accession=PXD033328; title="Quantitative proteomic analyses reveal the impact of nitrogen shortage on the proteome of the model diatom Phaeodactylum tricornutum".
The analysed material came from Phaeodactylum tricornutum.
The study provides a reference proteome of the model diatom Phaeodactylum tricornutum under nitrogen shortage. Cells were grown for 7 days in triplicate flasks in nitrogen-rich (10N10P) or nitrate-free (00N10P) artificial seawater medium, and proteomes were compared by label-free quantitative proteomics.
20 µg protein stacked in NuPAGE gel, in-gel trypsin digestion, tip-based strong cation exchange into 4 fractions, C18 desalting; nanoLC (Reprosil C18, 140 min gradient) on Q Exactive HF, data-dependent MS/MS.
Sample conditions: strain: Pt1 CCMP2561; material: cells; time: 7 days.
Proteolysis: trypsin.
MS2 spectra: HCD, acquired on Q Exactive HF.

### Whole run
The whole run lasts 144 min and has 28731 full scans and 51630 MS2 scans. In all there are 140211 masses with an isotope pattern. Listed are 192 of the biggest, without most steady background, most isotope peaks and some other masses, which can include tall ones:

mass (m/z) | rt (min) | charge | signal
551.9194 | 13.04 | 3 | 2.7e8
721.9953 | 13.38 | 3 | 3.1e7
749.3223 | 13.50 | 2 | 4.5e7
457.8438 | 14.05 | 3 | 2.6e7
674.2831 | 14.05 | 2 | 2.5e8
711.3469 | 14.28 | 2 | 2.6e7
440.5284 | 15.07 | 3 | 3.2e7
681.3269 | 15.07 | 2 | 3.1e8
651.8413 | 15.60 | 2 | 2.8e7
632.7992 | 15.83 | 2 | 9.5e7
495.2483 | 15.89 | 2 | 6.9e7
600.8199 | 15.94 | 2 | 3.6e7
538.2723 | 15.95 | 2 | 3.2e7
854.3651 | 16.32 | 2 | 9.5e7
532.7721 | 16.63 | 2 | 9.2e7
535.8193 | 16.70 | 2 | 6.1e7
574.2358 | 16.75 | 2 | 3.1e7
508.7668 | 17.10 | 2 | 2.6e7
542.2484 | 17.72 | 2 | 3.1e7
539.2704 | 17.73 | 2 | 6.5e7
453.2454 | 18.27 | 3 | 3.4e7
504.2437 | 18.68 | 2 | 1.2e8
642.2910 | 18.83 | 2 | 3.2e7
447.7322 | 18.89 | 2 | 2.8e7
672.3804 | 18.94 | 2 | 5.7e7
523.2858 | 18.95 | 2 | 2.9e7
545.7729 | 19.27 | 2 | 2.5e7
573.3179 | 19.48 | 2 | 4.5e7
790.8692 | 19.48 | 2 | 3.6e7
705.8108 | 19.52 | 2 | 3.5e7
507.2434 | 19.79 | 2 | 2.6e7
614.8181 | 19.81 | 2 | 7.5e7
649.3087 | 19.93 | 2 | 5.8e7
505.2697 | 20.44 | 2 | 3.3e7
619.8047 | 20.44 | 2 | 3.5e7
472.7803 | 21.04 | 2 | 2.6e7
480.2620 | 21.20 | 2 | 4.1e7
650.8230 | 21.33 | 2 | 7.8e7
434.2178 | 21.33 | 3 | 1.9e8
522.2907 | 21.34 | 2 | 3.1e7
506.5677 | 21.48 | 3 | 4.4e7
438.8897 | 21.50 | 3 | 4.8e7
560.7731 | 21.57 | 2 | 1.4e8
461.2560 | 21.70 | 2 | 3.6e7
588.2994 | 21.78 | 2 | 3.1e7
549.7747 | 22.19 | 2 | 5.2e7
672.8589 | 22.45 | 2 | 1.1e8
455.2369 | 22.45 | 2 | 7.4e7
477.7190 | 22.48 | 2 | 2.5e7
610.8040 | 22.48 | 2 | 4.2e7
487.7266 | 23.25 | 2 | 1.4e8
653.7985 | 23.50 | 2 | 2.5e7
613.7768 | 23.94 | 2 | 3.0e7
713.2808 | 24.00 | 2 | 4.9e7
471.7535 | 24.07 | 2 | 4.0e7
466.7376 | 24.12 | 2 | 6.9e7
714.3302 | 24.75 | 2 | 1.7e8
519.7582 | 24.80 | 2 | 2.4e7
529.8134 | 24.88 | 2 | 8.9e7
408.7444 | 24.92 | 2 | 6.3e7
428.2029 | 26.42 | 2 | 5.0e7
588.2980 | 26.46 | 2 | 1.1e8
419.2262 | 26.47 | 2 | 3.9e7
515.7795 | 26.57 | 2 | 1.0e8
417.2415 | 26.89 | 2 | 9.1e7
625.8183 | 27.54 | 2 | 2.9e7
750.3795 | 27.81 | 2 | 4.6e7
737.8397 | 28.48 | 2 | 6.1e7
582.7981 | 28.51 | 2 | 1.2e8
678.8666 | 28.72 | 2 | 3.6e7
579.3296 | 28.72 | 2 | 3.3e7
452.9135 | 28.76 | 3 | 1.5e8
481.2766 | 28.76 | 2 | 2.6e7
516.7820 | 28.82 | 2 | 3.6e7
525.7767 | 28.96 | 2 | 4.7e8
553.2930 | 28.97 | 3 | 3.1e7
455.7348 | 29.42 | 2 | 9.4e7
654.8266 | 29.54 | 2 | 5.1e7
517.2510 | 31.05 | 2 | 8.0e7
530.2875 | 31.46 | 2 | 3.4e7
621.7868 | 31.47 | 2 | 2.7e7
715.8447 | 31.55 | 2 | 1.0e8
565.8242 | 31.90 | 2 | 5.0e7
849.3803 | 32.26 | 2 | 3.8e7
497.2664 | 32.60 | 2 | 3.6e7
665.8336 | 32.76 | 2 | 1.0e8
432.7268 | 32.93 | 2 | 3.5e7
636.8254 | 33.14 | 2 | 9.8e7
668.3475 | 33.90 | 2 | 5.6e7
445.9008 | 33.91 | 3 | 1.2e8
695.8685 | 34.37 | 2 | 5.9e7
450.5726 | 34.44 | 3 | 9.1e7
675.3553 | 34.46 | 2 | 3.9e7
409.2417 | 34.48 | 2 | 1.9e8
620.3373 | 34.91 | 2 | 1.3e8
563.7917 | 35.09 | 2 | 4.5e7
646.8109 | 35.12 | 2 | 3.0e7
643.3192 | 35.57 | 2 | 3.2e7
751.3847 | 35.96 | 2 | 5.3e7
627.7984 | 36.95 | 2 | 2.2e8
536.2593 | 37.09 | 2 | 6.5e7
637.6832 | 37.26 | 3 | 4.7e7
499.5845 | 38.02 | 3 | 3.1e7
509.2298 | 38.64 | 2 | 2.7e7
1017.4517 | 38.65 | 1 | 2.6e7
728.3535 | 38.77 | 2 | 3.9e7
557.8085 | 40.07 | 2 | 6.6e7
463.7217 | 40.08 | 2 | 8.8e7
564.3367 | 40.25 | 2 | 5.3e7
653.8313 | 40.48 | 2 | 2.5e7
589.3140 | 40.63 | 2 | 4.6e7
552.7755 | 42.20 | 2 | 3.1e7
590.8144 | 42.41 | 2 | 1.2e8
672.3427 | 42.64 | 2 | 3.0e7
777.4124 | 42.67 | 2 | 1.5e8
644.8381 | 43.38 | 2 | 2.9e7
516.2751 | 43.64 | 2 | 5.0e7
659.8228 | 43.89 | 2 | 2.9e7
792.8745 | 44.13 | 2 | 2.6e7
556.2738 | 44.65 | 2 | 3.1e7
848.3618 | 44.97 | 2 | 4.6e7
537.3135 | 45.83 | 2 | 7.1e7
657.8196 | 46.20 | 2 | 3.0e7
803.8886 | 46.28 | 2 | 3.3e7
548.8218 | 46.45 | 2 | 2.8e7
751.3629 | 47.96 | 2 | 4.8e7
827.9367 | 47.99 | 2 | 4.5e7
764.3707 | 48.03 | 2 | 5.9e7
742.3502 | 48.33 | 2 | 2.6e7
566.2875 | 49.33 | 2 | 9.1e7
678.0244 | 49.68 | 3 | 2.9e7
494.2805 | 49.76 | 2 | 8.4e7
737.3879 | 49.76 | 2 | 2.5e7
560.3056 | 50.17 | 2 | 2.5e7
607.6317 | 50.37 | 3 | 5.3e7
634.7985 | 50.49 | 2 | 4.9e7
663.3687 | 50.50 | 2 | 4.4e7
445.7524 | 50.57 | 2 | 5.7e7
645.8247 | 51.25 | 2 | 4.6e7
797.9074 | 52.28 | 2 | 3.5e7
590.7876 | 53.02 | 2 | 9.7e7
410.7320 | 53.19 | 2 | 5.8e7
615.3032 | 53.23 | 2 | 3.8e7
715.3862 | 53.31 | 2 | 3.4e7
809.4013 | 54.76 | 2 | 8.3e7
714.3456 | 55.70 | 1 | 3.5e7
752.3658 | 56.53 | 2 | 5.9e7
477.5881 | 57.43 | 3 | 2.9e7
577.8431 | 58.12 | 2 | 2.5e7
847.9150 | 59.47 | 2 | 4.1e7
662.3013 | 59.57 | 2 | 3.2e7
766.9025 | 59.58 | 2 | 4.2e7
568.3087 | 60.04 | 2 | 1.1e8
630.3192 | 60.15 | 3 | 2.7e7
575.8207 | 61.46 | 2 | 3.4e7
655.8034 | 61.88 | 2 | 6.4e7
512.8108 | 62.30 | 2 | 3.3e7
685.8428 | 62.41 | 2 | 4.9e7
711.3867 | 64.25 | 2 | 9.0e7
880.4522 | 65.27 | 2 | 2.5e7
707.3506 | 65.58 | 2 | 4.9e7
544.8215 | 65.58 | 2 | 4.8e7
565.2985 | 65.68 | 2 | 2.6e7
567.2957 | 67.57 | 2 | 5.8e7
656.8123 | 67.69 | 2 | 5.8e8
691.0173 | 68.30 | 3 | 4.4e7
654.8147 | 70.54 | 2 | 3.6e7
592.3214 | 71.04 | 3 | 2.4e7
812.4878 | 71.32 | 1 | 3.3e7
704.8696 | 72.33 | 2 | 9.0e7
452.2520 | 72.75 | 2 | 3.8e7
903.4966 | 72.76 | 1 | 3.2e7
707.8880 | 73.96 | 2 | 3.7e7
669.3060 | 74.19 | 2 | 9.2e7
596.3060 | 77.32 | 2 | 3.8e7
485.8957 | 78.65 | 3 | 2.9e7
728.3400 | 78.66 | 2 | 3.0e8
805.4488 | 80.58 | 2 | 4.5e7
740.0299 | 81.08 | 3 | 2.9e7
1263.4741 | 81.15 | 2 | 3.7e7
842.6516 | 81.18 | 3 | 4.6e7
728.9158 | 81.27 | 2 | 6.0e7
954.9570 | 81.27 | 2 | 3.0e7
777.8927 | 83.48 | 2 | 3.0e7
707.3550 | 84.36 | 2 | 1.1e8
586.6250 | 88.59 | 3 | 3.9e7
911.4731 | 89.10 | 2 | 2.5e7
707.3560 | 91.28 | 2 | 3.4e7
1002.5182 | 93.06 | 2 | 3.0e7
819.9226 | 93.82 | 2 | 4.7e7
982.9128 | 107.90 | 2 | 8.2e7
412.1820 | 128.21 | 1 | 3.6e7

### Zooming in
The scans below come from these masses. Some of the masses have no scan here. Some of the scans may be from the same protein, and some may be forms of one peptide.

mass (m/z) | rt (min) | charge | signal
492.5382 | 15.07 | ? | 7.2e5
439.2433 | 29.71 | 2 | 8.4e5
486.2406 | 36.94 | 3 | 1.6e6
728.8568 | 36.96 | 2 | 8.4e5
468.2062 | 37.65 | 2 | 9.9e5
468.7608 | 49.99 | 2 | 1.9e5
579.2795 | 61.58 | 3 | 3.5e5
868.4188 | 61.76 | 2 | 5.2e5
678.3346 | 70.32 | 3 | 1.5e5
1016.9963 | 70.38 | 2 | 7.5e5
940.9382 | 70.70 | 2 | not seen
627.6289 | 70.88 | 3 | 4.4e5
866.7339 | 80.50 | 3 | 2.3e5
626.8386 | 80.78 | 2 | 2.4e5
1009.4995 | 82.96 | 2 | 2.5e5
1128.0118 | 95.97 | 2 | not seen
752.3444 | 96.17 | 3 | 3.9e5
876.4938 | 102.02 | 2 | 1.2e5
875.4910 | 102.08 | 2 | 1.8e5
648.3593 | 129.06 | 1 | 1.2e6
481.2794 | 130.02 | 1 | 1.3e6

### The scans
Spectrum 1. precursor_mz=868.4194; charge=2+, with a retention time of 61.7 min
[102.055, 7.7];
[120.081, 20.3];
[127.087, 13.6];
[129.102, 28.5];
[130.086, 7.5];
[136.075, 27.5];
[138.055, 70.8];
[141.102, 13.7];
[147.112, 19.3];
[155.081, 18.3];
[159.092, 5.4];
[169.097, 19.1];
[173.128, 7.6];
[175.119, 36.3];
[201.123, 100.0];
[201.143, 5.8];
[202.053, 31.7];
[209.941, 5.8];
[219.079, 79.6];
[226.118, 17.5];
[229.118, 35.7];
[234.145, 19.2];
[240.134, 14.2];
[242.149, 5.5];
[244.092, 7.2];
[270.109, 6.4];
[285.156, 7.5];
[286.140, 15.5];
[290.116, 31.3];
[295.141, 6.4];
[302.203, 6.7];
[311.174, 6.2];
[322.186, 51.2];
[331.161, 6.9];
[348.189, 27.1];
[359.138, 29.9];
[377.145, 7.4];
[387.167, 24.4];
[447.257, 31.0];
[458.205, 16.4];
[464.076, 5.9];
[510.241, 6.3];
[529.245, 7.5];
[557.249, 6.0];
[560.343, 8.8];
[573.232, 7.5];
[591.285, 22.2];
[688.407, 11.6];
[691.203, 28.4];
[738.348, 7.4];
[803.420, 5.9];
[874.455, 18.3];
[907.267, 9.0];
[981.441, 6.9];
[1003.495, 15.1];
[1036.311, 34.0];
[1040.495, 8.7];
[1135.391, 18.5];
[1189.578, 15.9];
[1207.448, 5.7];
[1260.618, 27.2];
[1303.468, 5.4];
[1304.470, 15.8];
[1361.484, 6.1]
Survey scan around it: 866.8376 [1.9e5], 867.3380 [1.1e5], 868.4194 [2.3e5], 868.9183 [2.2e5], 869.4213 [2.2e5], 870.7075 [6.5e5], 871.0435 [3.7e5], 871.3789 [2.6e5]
Putative peptide: AM(ox)ASVAWEADQIVNSK
Estimated confidence: 99%
Protein: Pyruvate kinase (PTTT1_LOCUS19982, A0A8J9TBN6)
Marked peaks: Imm-E at 102.055 | y1-H2O at 129.102 | y1-NH3 at 130.086 | y1 at 147.112 | b2-CH4SO at 155.081 | Imm-W at 159.092 | b2 at 219.079 | b3-CH4SO at 226.118 | y2 at 234.145 | b3 at 290.116 | y3-NH3 at 331.161 | y3 at 348.189 | b4-H2O at 359.138 | b4 at 377.145 | internal AWE at 387.167 | y4 at 447.257 | b5-H2O at 458.205 | b6-H2O at 529.245 | y5 at 560.343 | y6 at 688.407 | y7 at 803.420 | y8 at 874.455 | y9 at 1003.495 | y10 at 1189.578 | y11 at 1260.618

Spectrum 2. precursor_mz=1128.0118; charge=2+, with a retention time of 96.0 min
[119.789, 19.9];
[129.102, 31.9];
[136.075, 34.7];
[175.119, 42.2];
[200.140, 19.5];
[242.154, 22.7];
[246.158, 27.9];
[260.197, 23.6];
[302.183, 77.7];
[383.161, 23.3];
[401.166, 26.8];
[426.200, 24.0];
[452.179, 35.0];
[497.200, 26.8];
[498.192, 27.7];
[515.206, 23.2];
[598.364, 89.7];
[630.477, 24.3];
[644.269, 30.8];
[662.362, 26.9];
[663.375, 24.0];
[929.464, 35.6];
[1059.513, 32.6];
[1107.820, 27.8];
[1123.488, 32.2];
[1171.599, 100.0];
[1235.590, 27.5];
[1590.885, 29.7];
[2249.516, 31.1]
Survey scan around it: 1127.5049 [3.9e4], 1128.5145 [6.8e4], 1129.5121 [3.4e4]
Putative peptide: EGVDNFDEILEESDGIM(ox)VAR via the M+1 peak
Estimated confidence: 90%
Protein: Pyruvate kinase (PTTT1_LOCUS19982, A0A8J9TBN6)
Marked peaks: y1 at 175.119 | y2 at 246.158 | b4-H2O at 383.161 | b4 at 401.166 | b5-H2O at 497.200 | b5 at 515.206 | y6-CH4SO at 598.364 | b6-H2O at 644.269 | y6 at 662.362 | y9-CH4SO at 929.464 | y11-CH4SO at 1171.599 | y11 at 1235.590

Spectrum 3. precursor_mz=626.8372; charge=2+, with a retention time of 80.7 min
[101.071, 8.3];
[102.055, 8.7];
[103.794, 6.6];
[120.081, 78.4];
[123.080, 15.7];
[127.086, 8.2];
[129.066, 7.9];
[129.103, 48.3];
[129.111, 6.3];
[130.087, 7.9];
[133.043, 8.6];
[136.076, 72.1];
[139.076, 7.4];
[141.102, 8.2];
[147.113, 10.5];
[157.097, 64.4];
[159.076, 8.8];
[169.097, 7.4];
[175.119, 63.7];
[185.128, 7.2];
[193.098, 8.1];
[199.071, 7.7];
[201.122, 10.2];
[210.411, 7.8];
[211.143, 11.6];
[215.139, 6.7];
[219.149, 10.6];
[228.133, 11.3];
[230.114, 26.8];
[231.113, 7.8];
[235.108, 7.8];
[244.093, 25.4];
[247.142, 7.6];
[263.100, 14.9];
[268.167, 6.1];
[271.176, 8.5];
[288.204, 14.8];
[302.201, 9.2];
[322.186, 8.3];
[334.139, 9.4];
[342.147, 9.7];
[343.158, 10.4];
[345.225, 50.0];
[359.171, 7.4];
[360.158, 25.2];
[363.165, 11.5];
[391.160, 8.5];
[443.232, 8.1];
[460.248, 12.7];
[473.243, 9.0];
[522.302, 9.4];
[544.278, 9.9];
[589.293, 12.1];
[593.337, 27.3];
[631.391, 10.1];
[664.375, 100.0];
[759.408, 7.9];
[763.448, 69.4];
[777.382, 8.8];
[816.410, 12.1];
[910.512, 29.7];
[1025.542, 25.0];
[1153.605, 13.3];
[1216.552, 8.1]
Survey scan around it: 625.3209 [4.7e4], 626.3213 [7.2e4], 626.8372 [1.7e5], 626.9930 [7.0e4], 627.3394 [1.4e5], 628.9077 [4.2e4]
Putative peptide: VGADFVAASFIR
Estimated confidence: 99%
Protein: Pyruvate kinase (PTTT1_LOCUS19982, A0A8J9TBN6)
Marked peaks: internal GA-CO at 101.071 | Imm-F at 120.081 | internal GA at 129.066 | a2 at 129.103 | b2 at 157.097 | internal AS at 159.076 | y1 at 175.119 | internal FV-CO at 219.149 | b3 at 228.133 | internal AAS at 230.114 | internal SF at 235.108 | internal GAD at 244.093 | internal FV at 247.142 | internal DF at 263.100 | y2-NH3 at 271.176 | y2 at 288.204 | internal ADF at 334.139 | b4 at 343.158 | internal GADF at 391.160 | y4 at 522.302 | b6 at 589.293 | y5 at 593.337 | y6 at 664.375 | y7 at 763.448 | y8 at 910.512 | y9 at 1025.542 | y11 at 1153.605

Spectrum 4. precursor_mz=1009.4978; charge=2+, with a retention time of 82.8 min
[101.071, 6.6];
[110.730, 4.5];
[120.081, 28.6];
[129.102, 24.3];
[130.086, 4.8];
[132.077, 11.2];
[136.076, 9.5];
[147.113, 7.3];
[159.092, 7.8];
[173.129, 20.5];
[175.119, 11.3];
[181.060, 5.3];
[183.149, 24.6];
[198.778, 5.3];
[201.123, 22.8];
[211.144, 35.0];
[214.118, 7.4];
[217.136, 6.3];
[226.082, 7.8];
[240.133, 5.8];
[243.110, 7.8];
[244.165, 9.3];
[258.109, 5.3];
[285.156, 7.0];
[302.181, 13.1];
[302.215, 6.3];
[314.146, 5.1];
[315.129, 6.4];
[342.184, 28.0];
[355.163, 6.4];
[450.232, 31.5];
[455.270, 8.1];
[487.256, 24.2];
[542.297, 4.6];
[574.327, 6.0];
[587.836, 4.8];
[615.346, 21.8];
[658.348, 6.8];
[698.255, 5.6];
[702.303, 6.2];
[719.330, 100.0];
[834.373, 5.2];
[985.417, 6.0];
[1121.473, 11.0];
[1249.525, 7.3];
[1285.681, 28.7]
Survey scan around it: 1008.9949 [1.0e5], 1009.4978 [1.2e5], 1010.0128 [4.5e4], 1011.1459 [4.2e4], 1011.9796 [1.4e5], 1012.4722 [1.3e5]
Putative peptide: SIIPIMLQSEADPGDSSTR via the M+1 peak
Estimated confidence: 90%
Protein: Pyruvate kinase (PTTT1_LOCUS19982, A0A8J9TBN6)
Marked peaks: Imm-Q at 101.071 | a2 at 173.129 | y1 at 175.119 | b2 at 201.123 | internal PIM at 342.184 | y4 at 450.232 | internal IPIM at 455.270 | y7-NH3 at 702.303 | y7 at 719.330 | y11 at 1121.473 | y12 at 1249.525

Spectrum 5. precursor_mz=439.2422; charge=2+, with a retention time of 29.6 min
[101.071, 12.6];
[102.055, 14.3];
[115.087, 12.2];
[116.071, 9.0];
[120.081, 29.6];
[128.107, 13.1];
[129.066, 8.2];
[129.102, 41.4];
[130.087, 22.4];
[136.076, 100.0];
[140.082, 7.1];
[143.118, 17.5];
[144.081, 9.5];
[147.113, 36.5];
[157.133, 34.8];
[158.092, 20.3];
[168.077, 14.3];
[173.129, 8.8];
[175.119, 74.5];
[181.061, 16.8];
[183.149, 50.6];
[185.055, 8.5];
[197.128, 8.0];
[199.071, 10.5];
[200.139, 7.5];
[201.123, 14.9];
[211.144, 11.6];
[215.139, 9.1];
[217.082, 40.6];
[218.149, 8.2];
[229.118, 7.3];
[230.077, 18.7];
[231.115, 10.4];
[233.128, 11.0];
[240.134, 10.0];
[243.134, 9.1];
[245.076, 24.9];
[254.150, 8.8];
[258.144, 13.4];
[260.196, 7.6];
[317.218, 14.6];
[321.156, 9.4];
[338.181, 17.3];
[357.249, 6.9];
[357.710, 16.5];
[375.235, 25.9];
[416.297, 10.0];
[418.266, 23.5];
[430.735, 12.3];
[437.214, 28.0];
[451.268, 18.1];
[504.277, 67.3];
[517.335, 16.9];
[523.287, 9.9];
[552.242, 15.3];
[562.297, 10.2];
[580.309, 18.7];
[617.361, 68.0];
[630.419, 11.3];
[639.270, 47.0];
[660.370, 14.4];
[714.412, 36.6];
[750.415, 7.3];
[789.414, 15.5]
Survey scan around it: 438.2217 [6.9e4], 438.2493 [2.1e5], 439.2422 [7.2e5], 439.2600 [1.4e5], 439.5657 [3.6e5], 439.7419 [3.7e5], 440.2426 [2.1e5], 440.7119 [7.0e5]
Putative peptide: YPIESIR
Estimated confidence: 98%
Protein: Pyruvate kinase (PTTT1_LOCUS19982, A0A8J9TBN6)
Marked peaks: Imm-E at 102.055 | Imm-Y at 136.076 | y1-NH3 at 158.092 | y1 at 175.119 | a2 at 233.128 | y6++ at 357.710 | y3 at 375.235 | y4 at 504.277 | y5 at 617.361 | y6 at 714.412

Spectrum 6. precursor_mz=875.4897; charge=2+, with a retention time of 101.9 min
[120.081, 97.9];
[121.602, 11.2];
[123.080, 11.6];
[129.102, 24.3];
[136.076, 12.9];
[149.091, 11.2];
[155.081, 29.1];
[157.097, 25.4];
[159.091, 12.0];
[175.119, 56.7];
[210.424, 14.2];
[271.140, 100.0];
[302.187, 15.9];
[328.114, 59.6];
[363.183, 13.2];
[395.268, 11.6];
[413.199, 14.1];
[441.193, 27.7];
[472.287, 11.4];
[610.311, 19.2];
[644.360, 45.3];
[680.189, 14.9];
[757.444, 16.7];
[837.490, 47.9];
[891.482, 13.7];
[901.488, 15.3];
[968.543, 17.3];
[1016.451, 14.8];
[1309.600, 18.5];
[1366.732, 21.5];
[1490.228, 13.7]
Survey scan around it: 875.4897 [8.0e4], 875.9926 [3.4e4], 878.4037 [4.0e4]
Putative peptide: GVNLPGVQLDLPALTDK
Estimated confidence: 90%
Protein: Pyruvate kinase (PTTT1_LOCUS19982, A0A8J9TBN6)
Marked peaks: a2 at 129.102 | b2 at 157.097 | b3 at 271.140 | y3 at 363.183 | y6 at 644.360 | y7 at 757.444

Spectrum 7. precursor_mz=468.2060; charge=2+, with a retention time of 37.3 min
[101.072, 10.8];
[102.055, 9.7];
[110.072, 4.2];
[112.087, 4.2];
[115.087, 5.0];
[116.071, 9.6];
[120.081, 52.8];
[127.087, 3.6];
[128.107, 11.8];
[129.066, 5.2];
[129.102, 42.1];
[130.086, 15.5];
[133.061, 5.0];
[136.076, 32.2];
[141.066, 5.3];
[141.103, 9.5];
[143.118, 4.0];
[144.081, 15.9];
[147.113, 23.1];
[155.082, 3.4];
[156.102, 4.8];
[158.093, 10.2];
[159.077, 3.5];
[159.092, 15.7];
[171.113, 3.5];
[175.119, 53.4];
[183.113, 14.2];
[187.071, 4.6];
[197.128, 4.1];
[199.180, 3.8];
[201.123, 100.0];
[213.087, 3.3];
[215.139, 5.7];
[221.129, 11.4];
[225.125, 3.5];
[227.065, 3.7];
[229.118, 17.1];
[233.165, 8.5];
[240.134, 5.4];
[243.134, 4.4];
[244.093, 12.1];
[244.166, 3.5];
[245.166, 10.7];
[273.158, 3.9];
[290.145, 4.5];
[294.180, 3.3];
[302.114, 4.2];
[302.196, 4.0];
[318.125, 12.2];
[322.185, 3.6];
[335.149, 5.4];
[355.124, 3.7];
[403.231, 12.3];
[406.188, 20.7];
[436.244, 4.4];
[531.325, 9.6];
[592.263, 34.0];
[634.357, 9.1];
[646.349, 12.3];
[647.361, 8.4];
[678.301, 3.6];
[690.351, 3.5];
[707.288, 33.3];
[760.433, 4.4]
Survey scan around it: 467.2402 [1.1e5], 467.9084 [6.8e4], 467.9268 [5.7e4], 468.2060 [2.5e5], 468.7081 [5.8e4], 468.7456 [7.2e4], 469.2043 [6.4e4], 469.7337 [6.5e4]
Putative peptide: DLDWAC(cam)R
Estimated confidence: 98%
Protein: Pyruvate kinase (PTTT1_LOCUS19982, A0A8J9TBN6)
Marked peaks: Imm-R-NH3 at 112.087 | y1-NH3 at 158.093 | Imm-W at 159.092 | y1 at 175.119 | a2 at 201.123 | b2 at 229.118 | y2-NH3 at 318.125 | y2 at 335.149 | y3 at 406.188 | y4 at 592.263 | y5 at 707.288

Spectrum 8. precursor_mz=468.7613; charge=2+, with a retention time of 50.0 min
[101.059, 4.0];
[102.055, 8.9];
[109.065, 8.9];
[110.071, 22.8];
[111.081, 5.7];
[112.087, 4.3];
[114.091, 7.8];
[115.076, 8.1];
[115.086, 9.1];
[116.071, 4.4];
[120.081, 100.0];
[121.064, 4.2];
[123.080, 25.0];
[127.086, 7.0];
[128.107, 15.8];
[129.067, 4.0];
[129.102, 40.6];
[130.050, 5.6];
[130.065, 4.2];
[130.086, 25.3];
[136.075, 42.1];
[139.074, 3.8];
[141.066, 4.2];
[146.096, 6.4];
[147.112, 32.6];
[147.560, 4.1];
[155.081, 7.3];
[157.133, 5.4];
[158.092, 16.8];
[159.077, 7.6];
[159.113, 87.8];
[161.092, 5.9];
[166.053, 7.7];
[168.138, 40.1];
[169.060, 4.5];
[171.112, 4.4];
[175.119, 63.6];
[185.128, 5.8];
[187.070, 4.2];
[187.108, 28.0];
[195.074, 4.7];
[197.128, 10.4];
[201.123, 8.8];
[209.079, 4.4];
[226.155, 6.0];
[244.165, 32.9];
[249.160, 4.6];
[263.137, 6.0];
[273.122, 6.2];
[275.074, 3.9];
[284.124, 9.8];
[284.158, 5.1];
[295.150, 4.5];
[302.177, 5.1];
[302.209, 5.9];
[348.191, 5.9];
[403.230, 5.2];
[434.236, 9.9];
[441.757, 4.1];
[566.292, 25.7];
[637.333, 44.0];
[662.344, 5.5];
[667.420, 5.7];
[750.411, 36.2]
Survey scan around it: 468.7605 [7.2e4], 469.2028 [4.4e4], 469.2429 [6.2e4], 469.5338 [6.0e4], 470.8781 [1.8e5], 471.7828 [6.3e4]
Putative peptide: SVIAYLDR
Estimated confidence: 98%
Protein: Pyruvate kinase (PTTT1_LOCUS19982, A0A8J9TBN6)
Marked peaks: Imm-R-NH3 at 112.087 | Imm-Y at 136.075 | y1-NH3 at 158.092 | a2 at 159.113 | y1 at 175.119 | b2 at 187.108 | y2-NH3 at 273.122 | internal IAY at 348.191 | y3 at 403.230 | y4 at 566.292 | y5 at 637.333 | y6 at 750.411

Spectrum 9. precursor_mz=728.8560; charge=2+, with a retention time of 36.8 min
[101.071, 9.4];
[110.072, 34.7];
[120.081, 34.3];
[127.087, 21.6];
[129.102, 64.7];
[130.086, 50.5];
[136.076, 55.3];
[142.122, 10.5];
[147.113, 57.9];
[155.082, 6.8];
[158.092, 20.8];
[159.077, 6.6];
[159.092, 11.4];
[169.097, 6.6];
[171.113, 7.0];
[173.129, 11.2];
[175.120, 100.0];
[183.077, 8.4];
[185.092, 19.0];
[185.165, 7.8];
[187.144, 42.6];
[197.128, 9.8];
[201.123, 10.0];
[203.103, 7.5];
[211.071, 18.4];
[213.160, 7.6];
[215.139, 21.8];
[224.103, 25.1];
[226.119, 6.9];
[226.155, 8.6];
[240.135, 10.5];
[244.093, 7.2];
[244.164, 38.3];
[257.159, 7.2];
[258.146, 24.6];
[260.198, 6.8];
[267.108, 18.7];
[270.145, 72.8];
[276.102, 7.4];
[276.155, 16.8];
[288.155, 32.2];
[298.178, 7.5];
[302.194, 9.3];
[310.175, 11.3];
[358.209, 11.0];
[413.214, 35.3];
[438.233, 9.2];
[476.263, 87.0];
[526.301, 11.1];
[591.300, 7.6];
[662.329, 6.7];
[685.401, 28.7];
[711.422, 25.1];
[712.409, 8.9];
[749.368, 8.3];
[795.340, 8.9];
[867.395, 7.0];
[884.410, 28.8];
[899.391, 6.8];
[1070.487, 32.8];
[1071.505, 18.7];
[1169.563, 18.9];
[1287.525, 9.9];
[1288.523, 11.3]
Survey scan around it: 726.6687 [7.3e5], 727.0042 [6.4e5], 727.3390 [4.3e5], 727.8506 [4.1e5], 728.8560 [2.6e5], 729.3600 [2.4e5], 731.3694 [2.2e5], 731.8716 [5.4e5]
Putative peptide: SSIVWNEDLHEK
Estimated confidence: 99%
Protein: Pyruvate kinase (PTTT1_LOCUS19982, A0A8J9TBN6)
Marked peaks: Imm-H at 110.072 | y1-H2O at 129.102 | y1-NH3 at 130.086 | y1 at 147.113 | Imm-W at 159.092 | y2-H2O at 258.146 | b3-H2O at 270.145 | y2 at 276.155 | b3 at 288.155 | y3 at 413.214 | y4 at 526.301 | y7 at 884.410 | y8 at 1070.487 | y9 at 1169.563

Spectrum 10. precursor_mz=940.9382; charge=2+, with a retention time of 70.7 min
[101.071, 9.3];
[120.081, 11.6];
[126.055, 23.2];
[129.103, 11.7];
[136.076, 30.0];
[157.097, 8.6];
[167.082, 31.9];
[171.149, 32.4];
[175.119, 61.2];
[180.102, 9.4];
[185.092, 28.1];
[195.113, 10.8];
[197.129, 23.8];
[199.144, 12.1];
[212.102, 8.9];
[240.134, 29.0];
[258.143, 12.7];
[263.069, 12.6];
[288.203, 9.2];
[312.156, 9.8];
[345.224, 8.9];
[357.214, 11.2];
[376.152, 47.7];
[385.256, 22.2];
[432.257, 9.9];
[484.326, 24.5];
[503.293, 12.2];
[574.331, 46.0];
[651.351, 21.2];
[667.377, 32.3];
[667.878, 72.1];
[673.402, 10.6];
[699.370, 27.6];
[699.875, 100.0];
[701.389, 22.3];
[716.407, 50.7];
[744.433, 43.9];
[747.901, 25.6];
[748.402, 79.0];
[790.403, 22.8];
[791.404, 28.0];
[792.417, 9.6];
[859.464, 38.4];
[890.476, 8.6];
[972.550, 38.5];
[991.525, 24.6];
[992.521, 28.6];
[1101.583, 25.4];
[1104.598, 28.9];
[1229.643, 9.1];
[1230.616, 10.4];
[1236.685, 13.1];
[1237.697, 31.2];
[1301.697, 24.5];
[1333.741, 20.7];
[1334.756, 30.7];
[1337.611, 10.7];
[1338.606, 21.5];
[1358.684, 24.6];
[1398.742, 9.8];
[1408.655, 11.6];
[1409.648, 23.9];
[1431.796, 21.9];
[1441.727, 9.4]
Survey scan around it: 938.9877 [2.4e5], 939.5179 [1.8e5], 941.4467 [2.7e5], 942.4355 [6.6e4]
Putative peptide: M(ox)DLM(ox)EQELDAVAASAVR
Estimated confidence: 99%
Protein: Pyruvate kinase (PTTT1_LOCUS19982, A0A8J9TBN6)
Marked peaks: Imm-Q at 101.071 | y1 at 175.119 | internal SAV-H2O at 240.134 | internal SAV at 258.143 | b2 at 263.069 | b3-CH4SO at 312.156 | y3 at 345.224 | b3 at 376.152 | y4 at 432.257 | y5 at 503.293 | y6 at 574.331 | y7 at 673.402 | y8 at 744.433 | y9 at 859.464 | y10 at 972.550 | y11 at 1101.583 | y12 at 1229.643 | y13 at 1358.684 | y14-CH4SO at 1441.727

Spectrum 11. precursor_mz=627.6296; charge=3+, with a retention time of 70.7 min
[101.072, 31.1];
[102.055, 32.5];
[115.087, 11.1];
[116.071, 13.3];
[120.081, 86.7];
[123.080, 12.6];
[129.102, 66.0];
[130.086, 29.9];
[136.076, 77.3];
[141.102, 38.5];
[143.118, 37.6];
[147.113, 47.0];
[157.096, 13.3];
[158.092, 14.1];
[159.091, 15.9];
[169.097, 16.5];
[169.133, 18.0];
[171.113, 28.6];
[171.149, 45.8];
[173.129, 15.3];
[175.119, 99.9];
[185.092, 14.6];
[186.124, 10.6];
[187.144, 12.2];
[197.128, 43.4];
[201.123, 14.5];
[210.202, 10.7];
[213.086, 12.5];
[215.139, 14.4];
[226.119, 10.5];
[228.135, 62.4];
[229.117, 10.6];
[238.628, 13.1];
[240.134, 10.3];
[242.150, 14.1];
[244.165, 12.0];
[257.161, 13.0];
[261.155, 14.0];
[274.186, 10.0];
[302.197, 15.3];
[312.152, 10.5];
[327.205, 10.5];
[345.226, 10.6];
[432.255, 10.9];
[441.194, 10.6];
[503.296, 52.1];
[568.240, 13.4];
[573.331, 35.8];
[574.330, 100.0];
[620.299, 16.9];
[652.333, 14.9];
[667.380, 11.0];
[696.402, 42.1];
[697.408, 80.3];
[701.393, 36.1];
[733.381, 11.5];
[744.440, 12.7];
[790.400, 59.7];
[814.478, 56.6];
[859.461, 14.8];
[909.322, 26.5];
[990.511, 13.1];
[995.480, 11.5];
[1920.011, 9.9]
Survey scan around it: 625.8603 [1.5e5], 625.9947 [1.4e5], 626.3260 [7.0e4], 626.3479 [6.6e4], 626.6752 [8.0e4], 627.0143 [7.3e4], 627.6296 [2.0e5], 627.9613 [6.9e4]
Same neutral mass as scan 10, at another charge and at about the same time. Shared peaks include scan 10's y1, y3, y4, y5, y6, y8 and y9.
Putative peptide: M(ox)DLM(ox)EQELDAVAASAVR
Estimated confidence: 99%
Protein: Pyruvate kinase (PTTT1_LOCUS19982, A0A8J9TBN6)
Marked peaks: Imm-Q at 101.072 | Imm-E at 102.055 | y1-NH3 at 158.092 | y1 at 175.119 | internal AVA at 242.150 | y2-NH3 at 257.161 | y2 at 274.186 | b3-CH4SO at 312.152 | y3 at 345.226 | y4 at 432.255 | y5 at 503.296 | y6 at 574.330 | y8 at 744.440 | y9 at 859.461 | b7 at 909.322

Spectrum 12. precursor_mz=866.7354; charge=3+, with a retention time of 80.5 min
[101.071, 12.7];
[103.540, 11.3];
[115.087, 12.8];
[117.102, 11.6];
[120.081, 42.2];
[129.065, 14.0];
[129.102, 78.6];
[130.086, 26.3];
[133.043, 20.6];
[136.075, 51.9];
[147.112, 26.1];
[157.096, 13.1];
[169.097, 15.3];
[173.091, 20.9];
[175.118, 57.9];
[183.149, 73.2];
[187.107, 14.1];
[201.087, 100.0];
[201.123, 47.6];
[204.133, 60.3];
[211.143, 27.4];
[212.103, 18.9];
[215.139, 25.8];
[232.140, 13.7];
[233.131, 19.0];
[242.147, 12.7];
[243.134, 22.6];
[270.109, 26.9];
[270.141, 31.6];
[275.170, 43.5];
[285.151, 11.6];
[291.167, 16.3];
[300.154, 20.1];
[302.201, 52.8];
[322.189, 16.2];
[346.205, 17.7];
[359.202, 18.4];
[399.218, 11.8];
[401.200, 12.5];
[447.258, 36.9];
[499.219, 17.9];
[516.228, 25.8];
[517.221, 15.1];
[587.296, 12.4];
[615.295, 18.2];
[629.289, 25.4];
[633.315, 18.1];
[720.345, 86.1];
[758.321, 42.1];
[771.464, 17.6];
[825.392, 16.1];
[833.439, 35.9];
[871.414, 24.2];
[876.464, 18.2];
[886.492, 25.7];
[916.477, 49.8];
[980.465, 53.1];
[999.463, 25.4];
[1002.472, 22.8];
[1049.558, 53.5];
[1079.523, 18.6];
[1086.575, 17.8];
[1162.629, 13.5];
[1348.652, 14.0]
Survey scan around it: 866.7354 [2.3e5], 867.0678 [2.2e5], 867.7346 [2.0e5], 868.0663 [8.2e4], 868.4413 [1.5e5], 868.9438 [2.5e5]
Putative peptide: AEVTDVGTAVM(ox)DGADAVM(ox)LSGETAAGK
Estimated confidence: 99%
Protein: Pyruvate kinase (PTTT1_LOCUS19982, A0A8J9TBN6)
Marked peaks: y1-H2O at 129.102 | y1-NH3 at 130.086 | y1 at 147.112 | a2 at 173.091 | y2-NH3 at 187.107 | b2 at 201.087 | y2 at 204.133 | y3 at 275.170 | b3 at 300.154 | y4 at 346.205 | b4 at 401.200 | y5 at 447.258 | b5 at 516.228 | a6 at 587.296 | b6 at 615.295 | y7 at 633.315 | y8 at 720.345 | y9 at 833.439 | y10 at 980.465 | y11 at 1079.523 | y12-CH4SO at 1086.575

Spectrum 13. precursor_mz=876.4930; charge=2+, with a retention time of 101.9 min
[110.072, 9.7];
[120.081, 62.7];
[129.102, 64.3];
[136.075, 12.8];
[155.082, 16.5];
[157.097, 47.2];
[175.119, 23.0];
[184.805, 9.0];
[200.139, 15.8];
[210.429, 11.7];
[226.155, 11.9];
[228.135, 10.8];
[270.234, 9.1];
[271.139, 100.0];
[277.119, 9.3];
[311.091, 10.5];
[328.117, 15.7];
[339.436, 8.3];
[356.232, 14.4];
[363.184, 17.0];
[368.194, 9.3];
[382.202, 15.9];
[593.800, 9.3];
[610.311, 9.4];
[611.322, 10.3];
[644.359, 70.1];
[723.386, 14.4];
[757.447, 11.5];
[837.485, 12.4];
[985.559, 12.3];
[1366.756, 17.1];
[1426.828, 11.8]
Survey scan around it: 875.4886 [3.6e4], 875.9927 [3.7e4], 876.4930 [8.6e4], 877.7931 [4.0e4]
Putative peptide: GVNLPGVQLDLPALTDK via the M+2 peak
Estimated confidence: 90%
Protein: Pyruvate kinase (PTTT1_LOCUS19982, A0A8J9TBN6)
Marked peaks: a2 at 129.102 | internal PG at 155.082 | b2 at 157.097 | internal NL-CO at 200.139 | internal NL at 228.135 | b3 at 271.139 | y3 at 363.184 | y6 at 644.359 | y7 at 757.447 | y9 at 985.559 | y13 at 1366.756

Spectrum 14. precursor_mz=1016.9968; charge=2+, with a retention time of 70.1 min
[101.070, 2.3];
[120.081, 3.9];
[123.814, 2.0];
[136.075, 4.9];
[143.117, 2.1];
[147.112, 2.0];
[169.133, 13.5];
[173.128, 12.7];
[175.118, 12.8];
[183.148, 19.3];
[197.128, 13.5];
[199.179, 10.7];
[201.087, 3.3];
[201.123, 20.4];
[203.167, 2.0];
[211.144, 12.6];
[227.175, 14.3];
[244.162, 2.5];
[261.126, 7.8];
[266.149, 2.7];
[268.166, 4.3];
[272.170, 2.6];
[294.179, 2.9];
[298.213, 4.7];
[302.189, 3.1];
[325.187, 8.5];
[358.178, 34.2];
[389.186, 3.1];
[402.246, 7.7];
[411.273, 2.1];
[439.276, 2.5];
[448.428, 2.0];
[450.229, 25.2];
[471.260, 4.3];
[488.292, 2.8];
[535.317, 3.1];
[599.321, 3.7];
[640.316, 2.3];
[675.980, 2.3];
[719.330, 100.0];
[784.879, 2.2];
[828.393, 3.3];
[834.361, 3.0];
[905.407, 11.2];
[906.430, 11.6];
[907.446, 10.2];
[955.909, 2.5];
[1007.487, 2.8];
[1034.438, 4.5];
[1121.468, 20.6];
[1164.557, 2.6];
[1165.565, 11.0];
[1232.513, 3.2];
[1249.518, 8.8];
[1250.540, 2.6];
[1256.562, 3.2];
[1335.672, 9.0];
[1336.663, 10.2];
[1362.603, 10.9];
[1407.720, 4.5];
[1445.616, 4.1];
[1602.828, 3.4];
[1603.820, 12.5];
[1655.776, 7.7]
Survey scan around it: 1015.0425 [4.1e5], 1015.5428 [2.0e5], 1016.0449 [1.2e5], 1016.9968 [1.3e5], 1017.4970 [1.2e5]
Putative peptide: SIIPIM(ox)LQSEADPGDSSTR
Estimated confidence: 99%
Protein: Pyruvate kinase (PTTT1_LOCUS19982, A0A8J9TBN6)
Marked peaks: Imm-Q at 101.070 | a2 at 173.128 | y1 at 175.118 | internal IP-CO at 183.148 | internal II-CO at 199.179 | internal EA at 201.087 | b2 at 201.123 | internal IP at 211.144 | internal II at 227.175 | internal IM(ox) at 261.126 | internal PIM(ox) at 358.178 | internal M(ox)LQ at 389.186 | y4 at 450.229 | internal IPIM(ox) at 471.260 | internal PIM(ox)LQ at 599.321 | y7 at 719.330 | y8 at 834.361 | y10 at 1034.438 | y11 at 1121.468 | y12 at 1249.518 | y13 at 1362.603 | y16-CH4SO at 1655.776

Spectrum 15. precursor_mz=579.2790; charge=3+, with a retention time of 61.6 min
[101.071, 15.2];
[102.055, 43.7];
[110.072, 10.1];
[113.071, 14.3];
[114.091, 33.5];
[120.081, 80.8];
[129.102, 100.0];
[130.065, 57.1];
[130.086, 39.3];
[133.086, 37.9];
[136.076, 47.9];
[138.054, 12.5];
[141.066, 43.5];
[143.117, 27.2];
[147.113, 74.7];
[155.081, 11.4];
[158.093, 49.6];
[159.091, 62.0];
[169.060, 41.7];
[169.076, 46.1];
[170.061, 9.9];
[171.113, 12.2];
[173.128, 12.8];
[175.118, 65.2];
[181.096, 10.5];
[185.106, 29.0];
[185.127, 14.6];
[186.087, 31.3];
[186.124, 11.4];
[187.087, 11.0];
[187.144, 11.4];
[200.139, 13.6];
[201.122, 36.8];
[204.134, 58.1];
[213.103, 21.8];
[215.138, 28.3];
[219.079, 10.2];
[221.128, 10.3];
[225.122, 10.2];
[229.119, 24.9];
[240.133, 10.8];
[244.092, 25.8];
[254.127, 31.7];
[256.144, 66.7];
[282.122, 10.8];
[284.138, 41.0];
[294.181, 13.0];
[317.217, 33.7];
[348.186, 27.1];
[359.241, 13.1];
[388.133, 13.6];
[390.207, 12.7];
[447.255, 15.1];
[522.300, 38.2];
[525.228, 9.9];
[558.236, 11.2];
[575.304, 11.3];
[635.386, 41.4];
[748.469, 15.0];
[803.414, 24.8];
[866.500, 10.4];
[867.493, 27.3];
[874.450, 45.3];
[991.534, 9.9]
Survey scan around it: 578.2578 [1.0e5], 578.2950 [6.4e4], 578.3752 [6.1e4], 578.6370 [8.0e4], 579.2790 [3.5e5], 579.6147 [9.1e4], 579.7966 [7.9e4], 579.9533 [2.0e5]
Same neutral mass as scan 1, in a different charge state and at about the same time. The peaks in common include that scan's b2, y1, y3, y4, y7 and y8.
Putative peptide: AM(ox)ASVAWEADQIVNSK
Estimated confidence: 90%
Protein: Pyruvate kinase (PTTT1_LOCUS19982, A0A8J9TBN6)
Marked peaks: Imm-Q at 101.071 | Imm-E at 102.055 | y1-H2O at 129.102 | y1-NH3 at 130.086 | y1 at 147.113 | b2-CH4SO at 155.081 | Imm-W at 159.091 | b2 at 219.079 | y3 at 348.186 | y4 at 447.255 | y7 at 803.414 | y8 at 874.450

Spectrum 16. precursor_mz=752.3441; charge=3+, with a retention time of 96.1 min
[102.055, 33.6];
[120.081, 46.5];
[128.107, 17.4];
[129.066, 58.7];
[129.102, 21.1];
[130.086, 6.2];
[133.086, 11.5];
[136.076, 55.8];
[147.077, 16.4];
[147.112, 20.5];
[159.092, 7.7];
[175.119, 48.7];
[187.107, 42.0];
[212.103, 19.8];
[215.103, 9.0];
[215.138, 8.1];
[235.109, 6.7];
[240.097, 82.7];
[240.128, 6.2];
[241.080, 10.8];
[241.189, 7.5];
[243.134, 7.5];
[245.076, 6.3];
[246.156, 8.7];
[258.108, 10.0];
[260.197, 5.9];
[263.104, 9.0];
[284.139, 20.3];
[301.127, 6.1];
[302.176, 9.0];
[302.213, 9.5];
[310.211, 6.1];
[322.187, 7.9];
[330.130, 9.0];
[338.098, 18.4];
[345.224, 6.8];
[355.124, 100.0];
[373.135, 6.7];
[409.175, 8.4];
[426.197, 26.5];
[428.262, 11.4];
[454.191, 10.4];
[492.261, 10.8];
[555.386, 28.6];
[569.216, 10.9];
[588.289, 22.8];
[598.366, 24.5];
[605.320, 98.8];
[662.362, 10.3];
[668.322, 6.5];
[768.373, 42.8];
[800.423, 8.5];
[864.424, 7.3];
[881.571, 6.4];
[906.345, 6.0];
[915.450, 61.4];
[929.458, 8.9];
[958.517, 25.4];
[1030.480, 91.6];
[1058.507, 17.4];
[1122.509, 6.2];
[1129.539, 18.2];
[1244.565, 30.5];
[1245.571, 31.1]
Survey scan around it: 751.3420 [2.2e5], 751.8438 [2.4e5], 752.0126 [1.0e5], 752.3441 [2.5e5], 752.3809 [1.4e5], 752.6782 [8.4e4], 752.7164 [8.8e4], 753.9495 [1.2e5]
Putative peptide: EGVDNFDEILEESDGIM(ox)VAR via the M+1 peak
Estimated confidence: 85%
Protein: Pyruvate kinase (PTTT1_LOCUS19982, A0A8J9TBN6)
Marked peaks: a1 at 102.055 | Imm-F at 120.081 | y1 at 175.119 | y2 at 246.156 | y3 at 345.224 | y4-CH4SO at 428.262 | y4 at 492.261 | y6-CH4SO at 598.366 | y6 at 662.362 | y8-CH4SO at 800.423 | y8 at 864.424 | b8 at 906.345 | y10-CH4SO at 1058.507 | y10 at 1122.509

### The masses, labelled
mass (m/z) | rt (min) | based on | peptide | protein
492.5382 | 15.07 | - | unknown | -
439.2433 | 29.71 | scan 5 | YPIESIR | Pyruvate kinase (A0A8J9TBN6)
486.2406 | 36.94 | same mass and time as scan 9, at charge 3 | SSIVWNEDLHEK | Pyruvate kinase (A0A8J9TBN6)
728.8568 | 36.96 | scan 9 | SSIVWNEDLHEK | Pyruvate kinase (A0A8J9TBN6)
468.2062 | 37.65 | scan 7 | DLDWAC(cam)R | Pyruvate kinase (A0A8J9TBN6)
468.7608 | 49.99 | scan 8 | SVIAYLDR | Pyruvate kinase (A0A8J9TBN6)
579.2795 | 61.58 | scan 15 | AM(ox)ASVAWEADQIVNSK | Pyruvate kinase (A0A8J9TBN6)
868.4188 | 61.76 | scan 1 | AM(ox)ASVAWEADQIVNSK | Pyruvate kinase (A0A8J9TBN6)
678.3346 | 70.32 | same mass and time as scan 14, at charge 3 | SIIPIM(ox)LQSEADPGDSSTR | Pyruvate kinase (A0A8J9TBN6)
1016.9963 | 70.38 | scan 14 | SIIPIM(ox)LQSEADPGDSSTR | Pyruvate kinase (A0A8J9TBN6)
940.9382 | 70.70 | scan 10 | M(ox)DLM(ox)EQELDAVAASAVR | Pyruvate kinase (A0A8J9TBN6)
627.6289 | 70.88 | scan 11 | M(ox)DLM(ox)EQELDAVAASAVR | Pyruvate kinase (A0A8J9TBN6)
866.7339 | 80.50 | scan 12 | AEVTDVGTAVM(ox)DGADAVM(ox)LSGETAAGK | Pyruvate kinase (A0A8J9TBN6)
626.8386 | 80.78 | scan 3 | VGADFVAASFIR | Pyruvate kinase (A0A8J9TBN6)
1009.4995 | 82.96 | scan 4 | SIIPIMLQSEADPGDSSTR via the M+1 peak | Pyruvate kinase (A0A8J9TBN6)
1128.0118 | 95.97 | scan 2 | EGVDNFDEILEESDGIM(ox)VAR via the M+1 peak | Pyruvate kinase (A0A8J9TBN6)
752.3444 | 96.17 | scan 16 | EGVDNFDEILEESDGIM(ox)VAR via the M+1 peak | Pyruvate kinase (A0A8J9TBN6)
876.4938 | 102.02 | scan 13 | GVNLPGVQLDLPALTDK via the M+2 peak | Pyruvate kinase (A0A8J9TBN6)
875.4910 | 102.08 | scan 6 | GVNLPGVQLDLPALTDK | Pyruvate kinase (A0A8J9TBN6)
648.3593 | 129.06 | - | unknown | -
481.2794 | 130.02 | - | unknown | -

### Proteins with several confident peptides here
- Scans 1, 2, 3, 4, 5, 6, 7, 8, 9, 10, 11, 12, 13, 14, 15 and 16: 11 peptides of Pyruvate kinase (PTTT1_LOCUS19982, A0A8J9TBN6). These scans cover residues 210-226, 230-248, 255-262, 288-307, 356-434 and 484-502 of its 554 residues.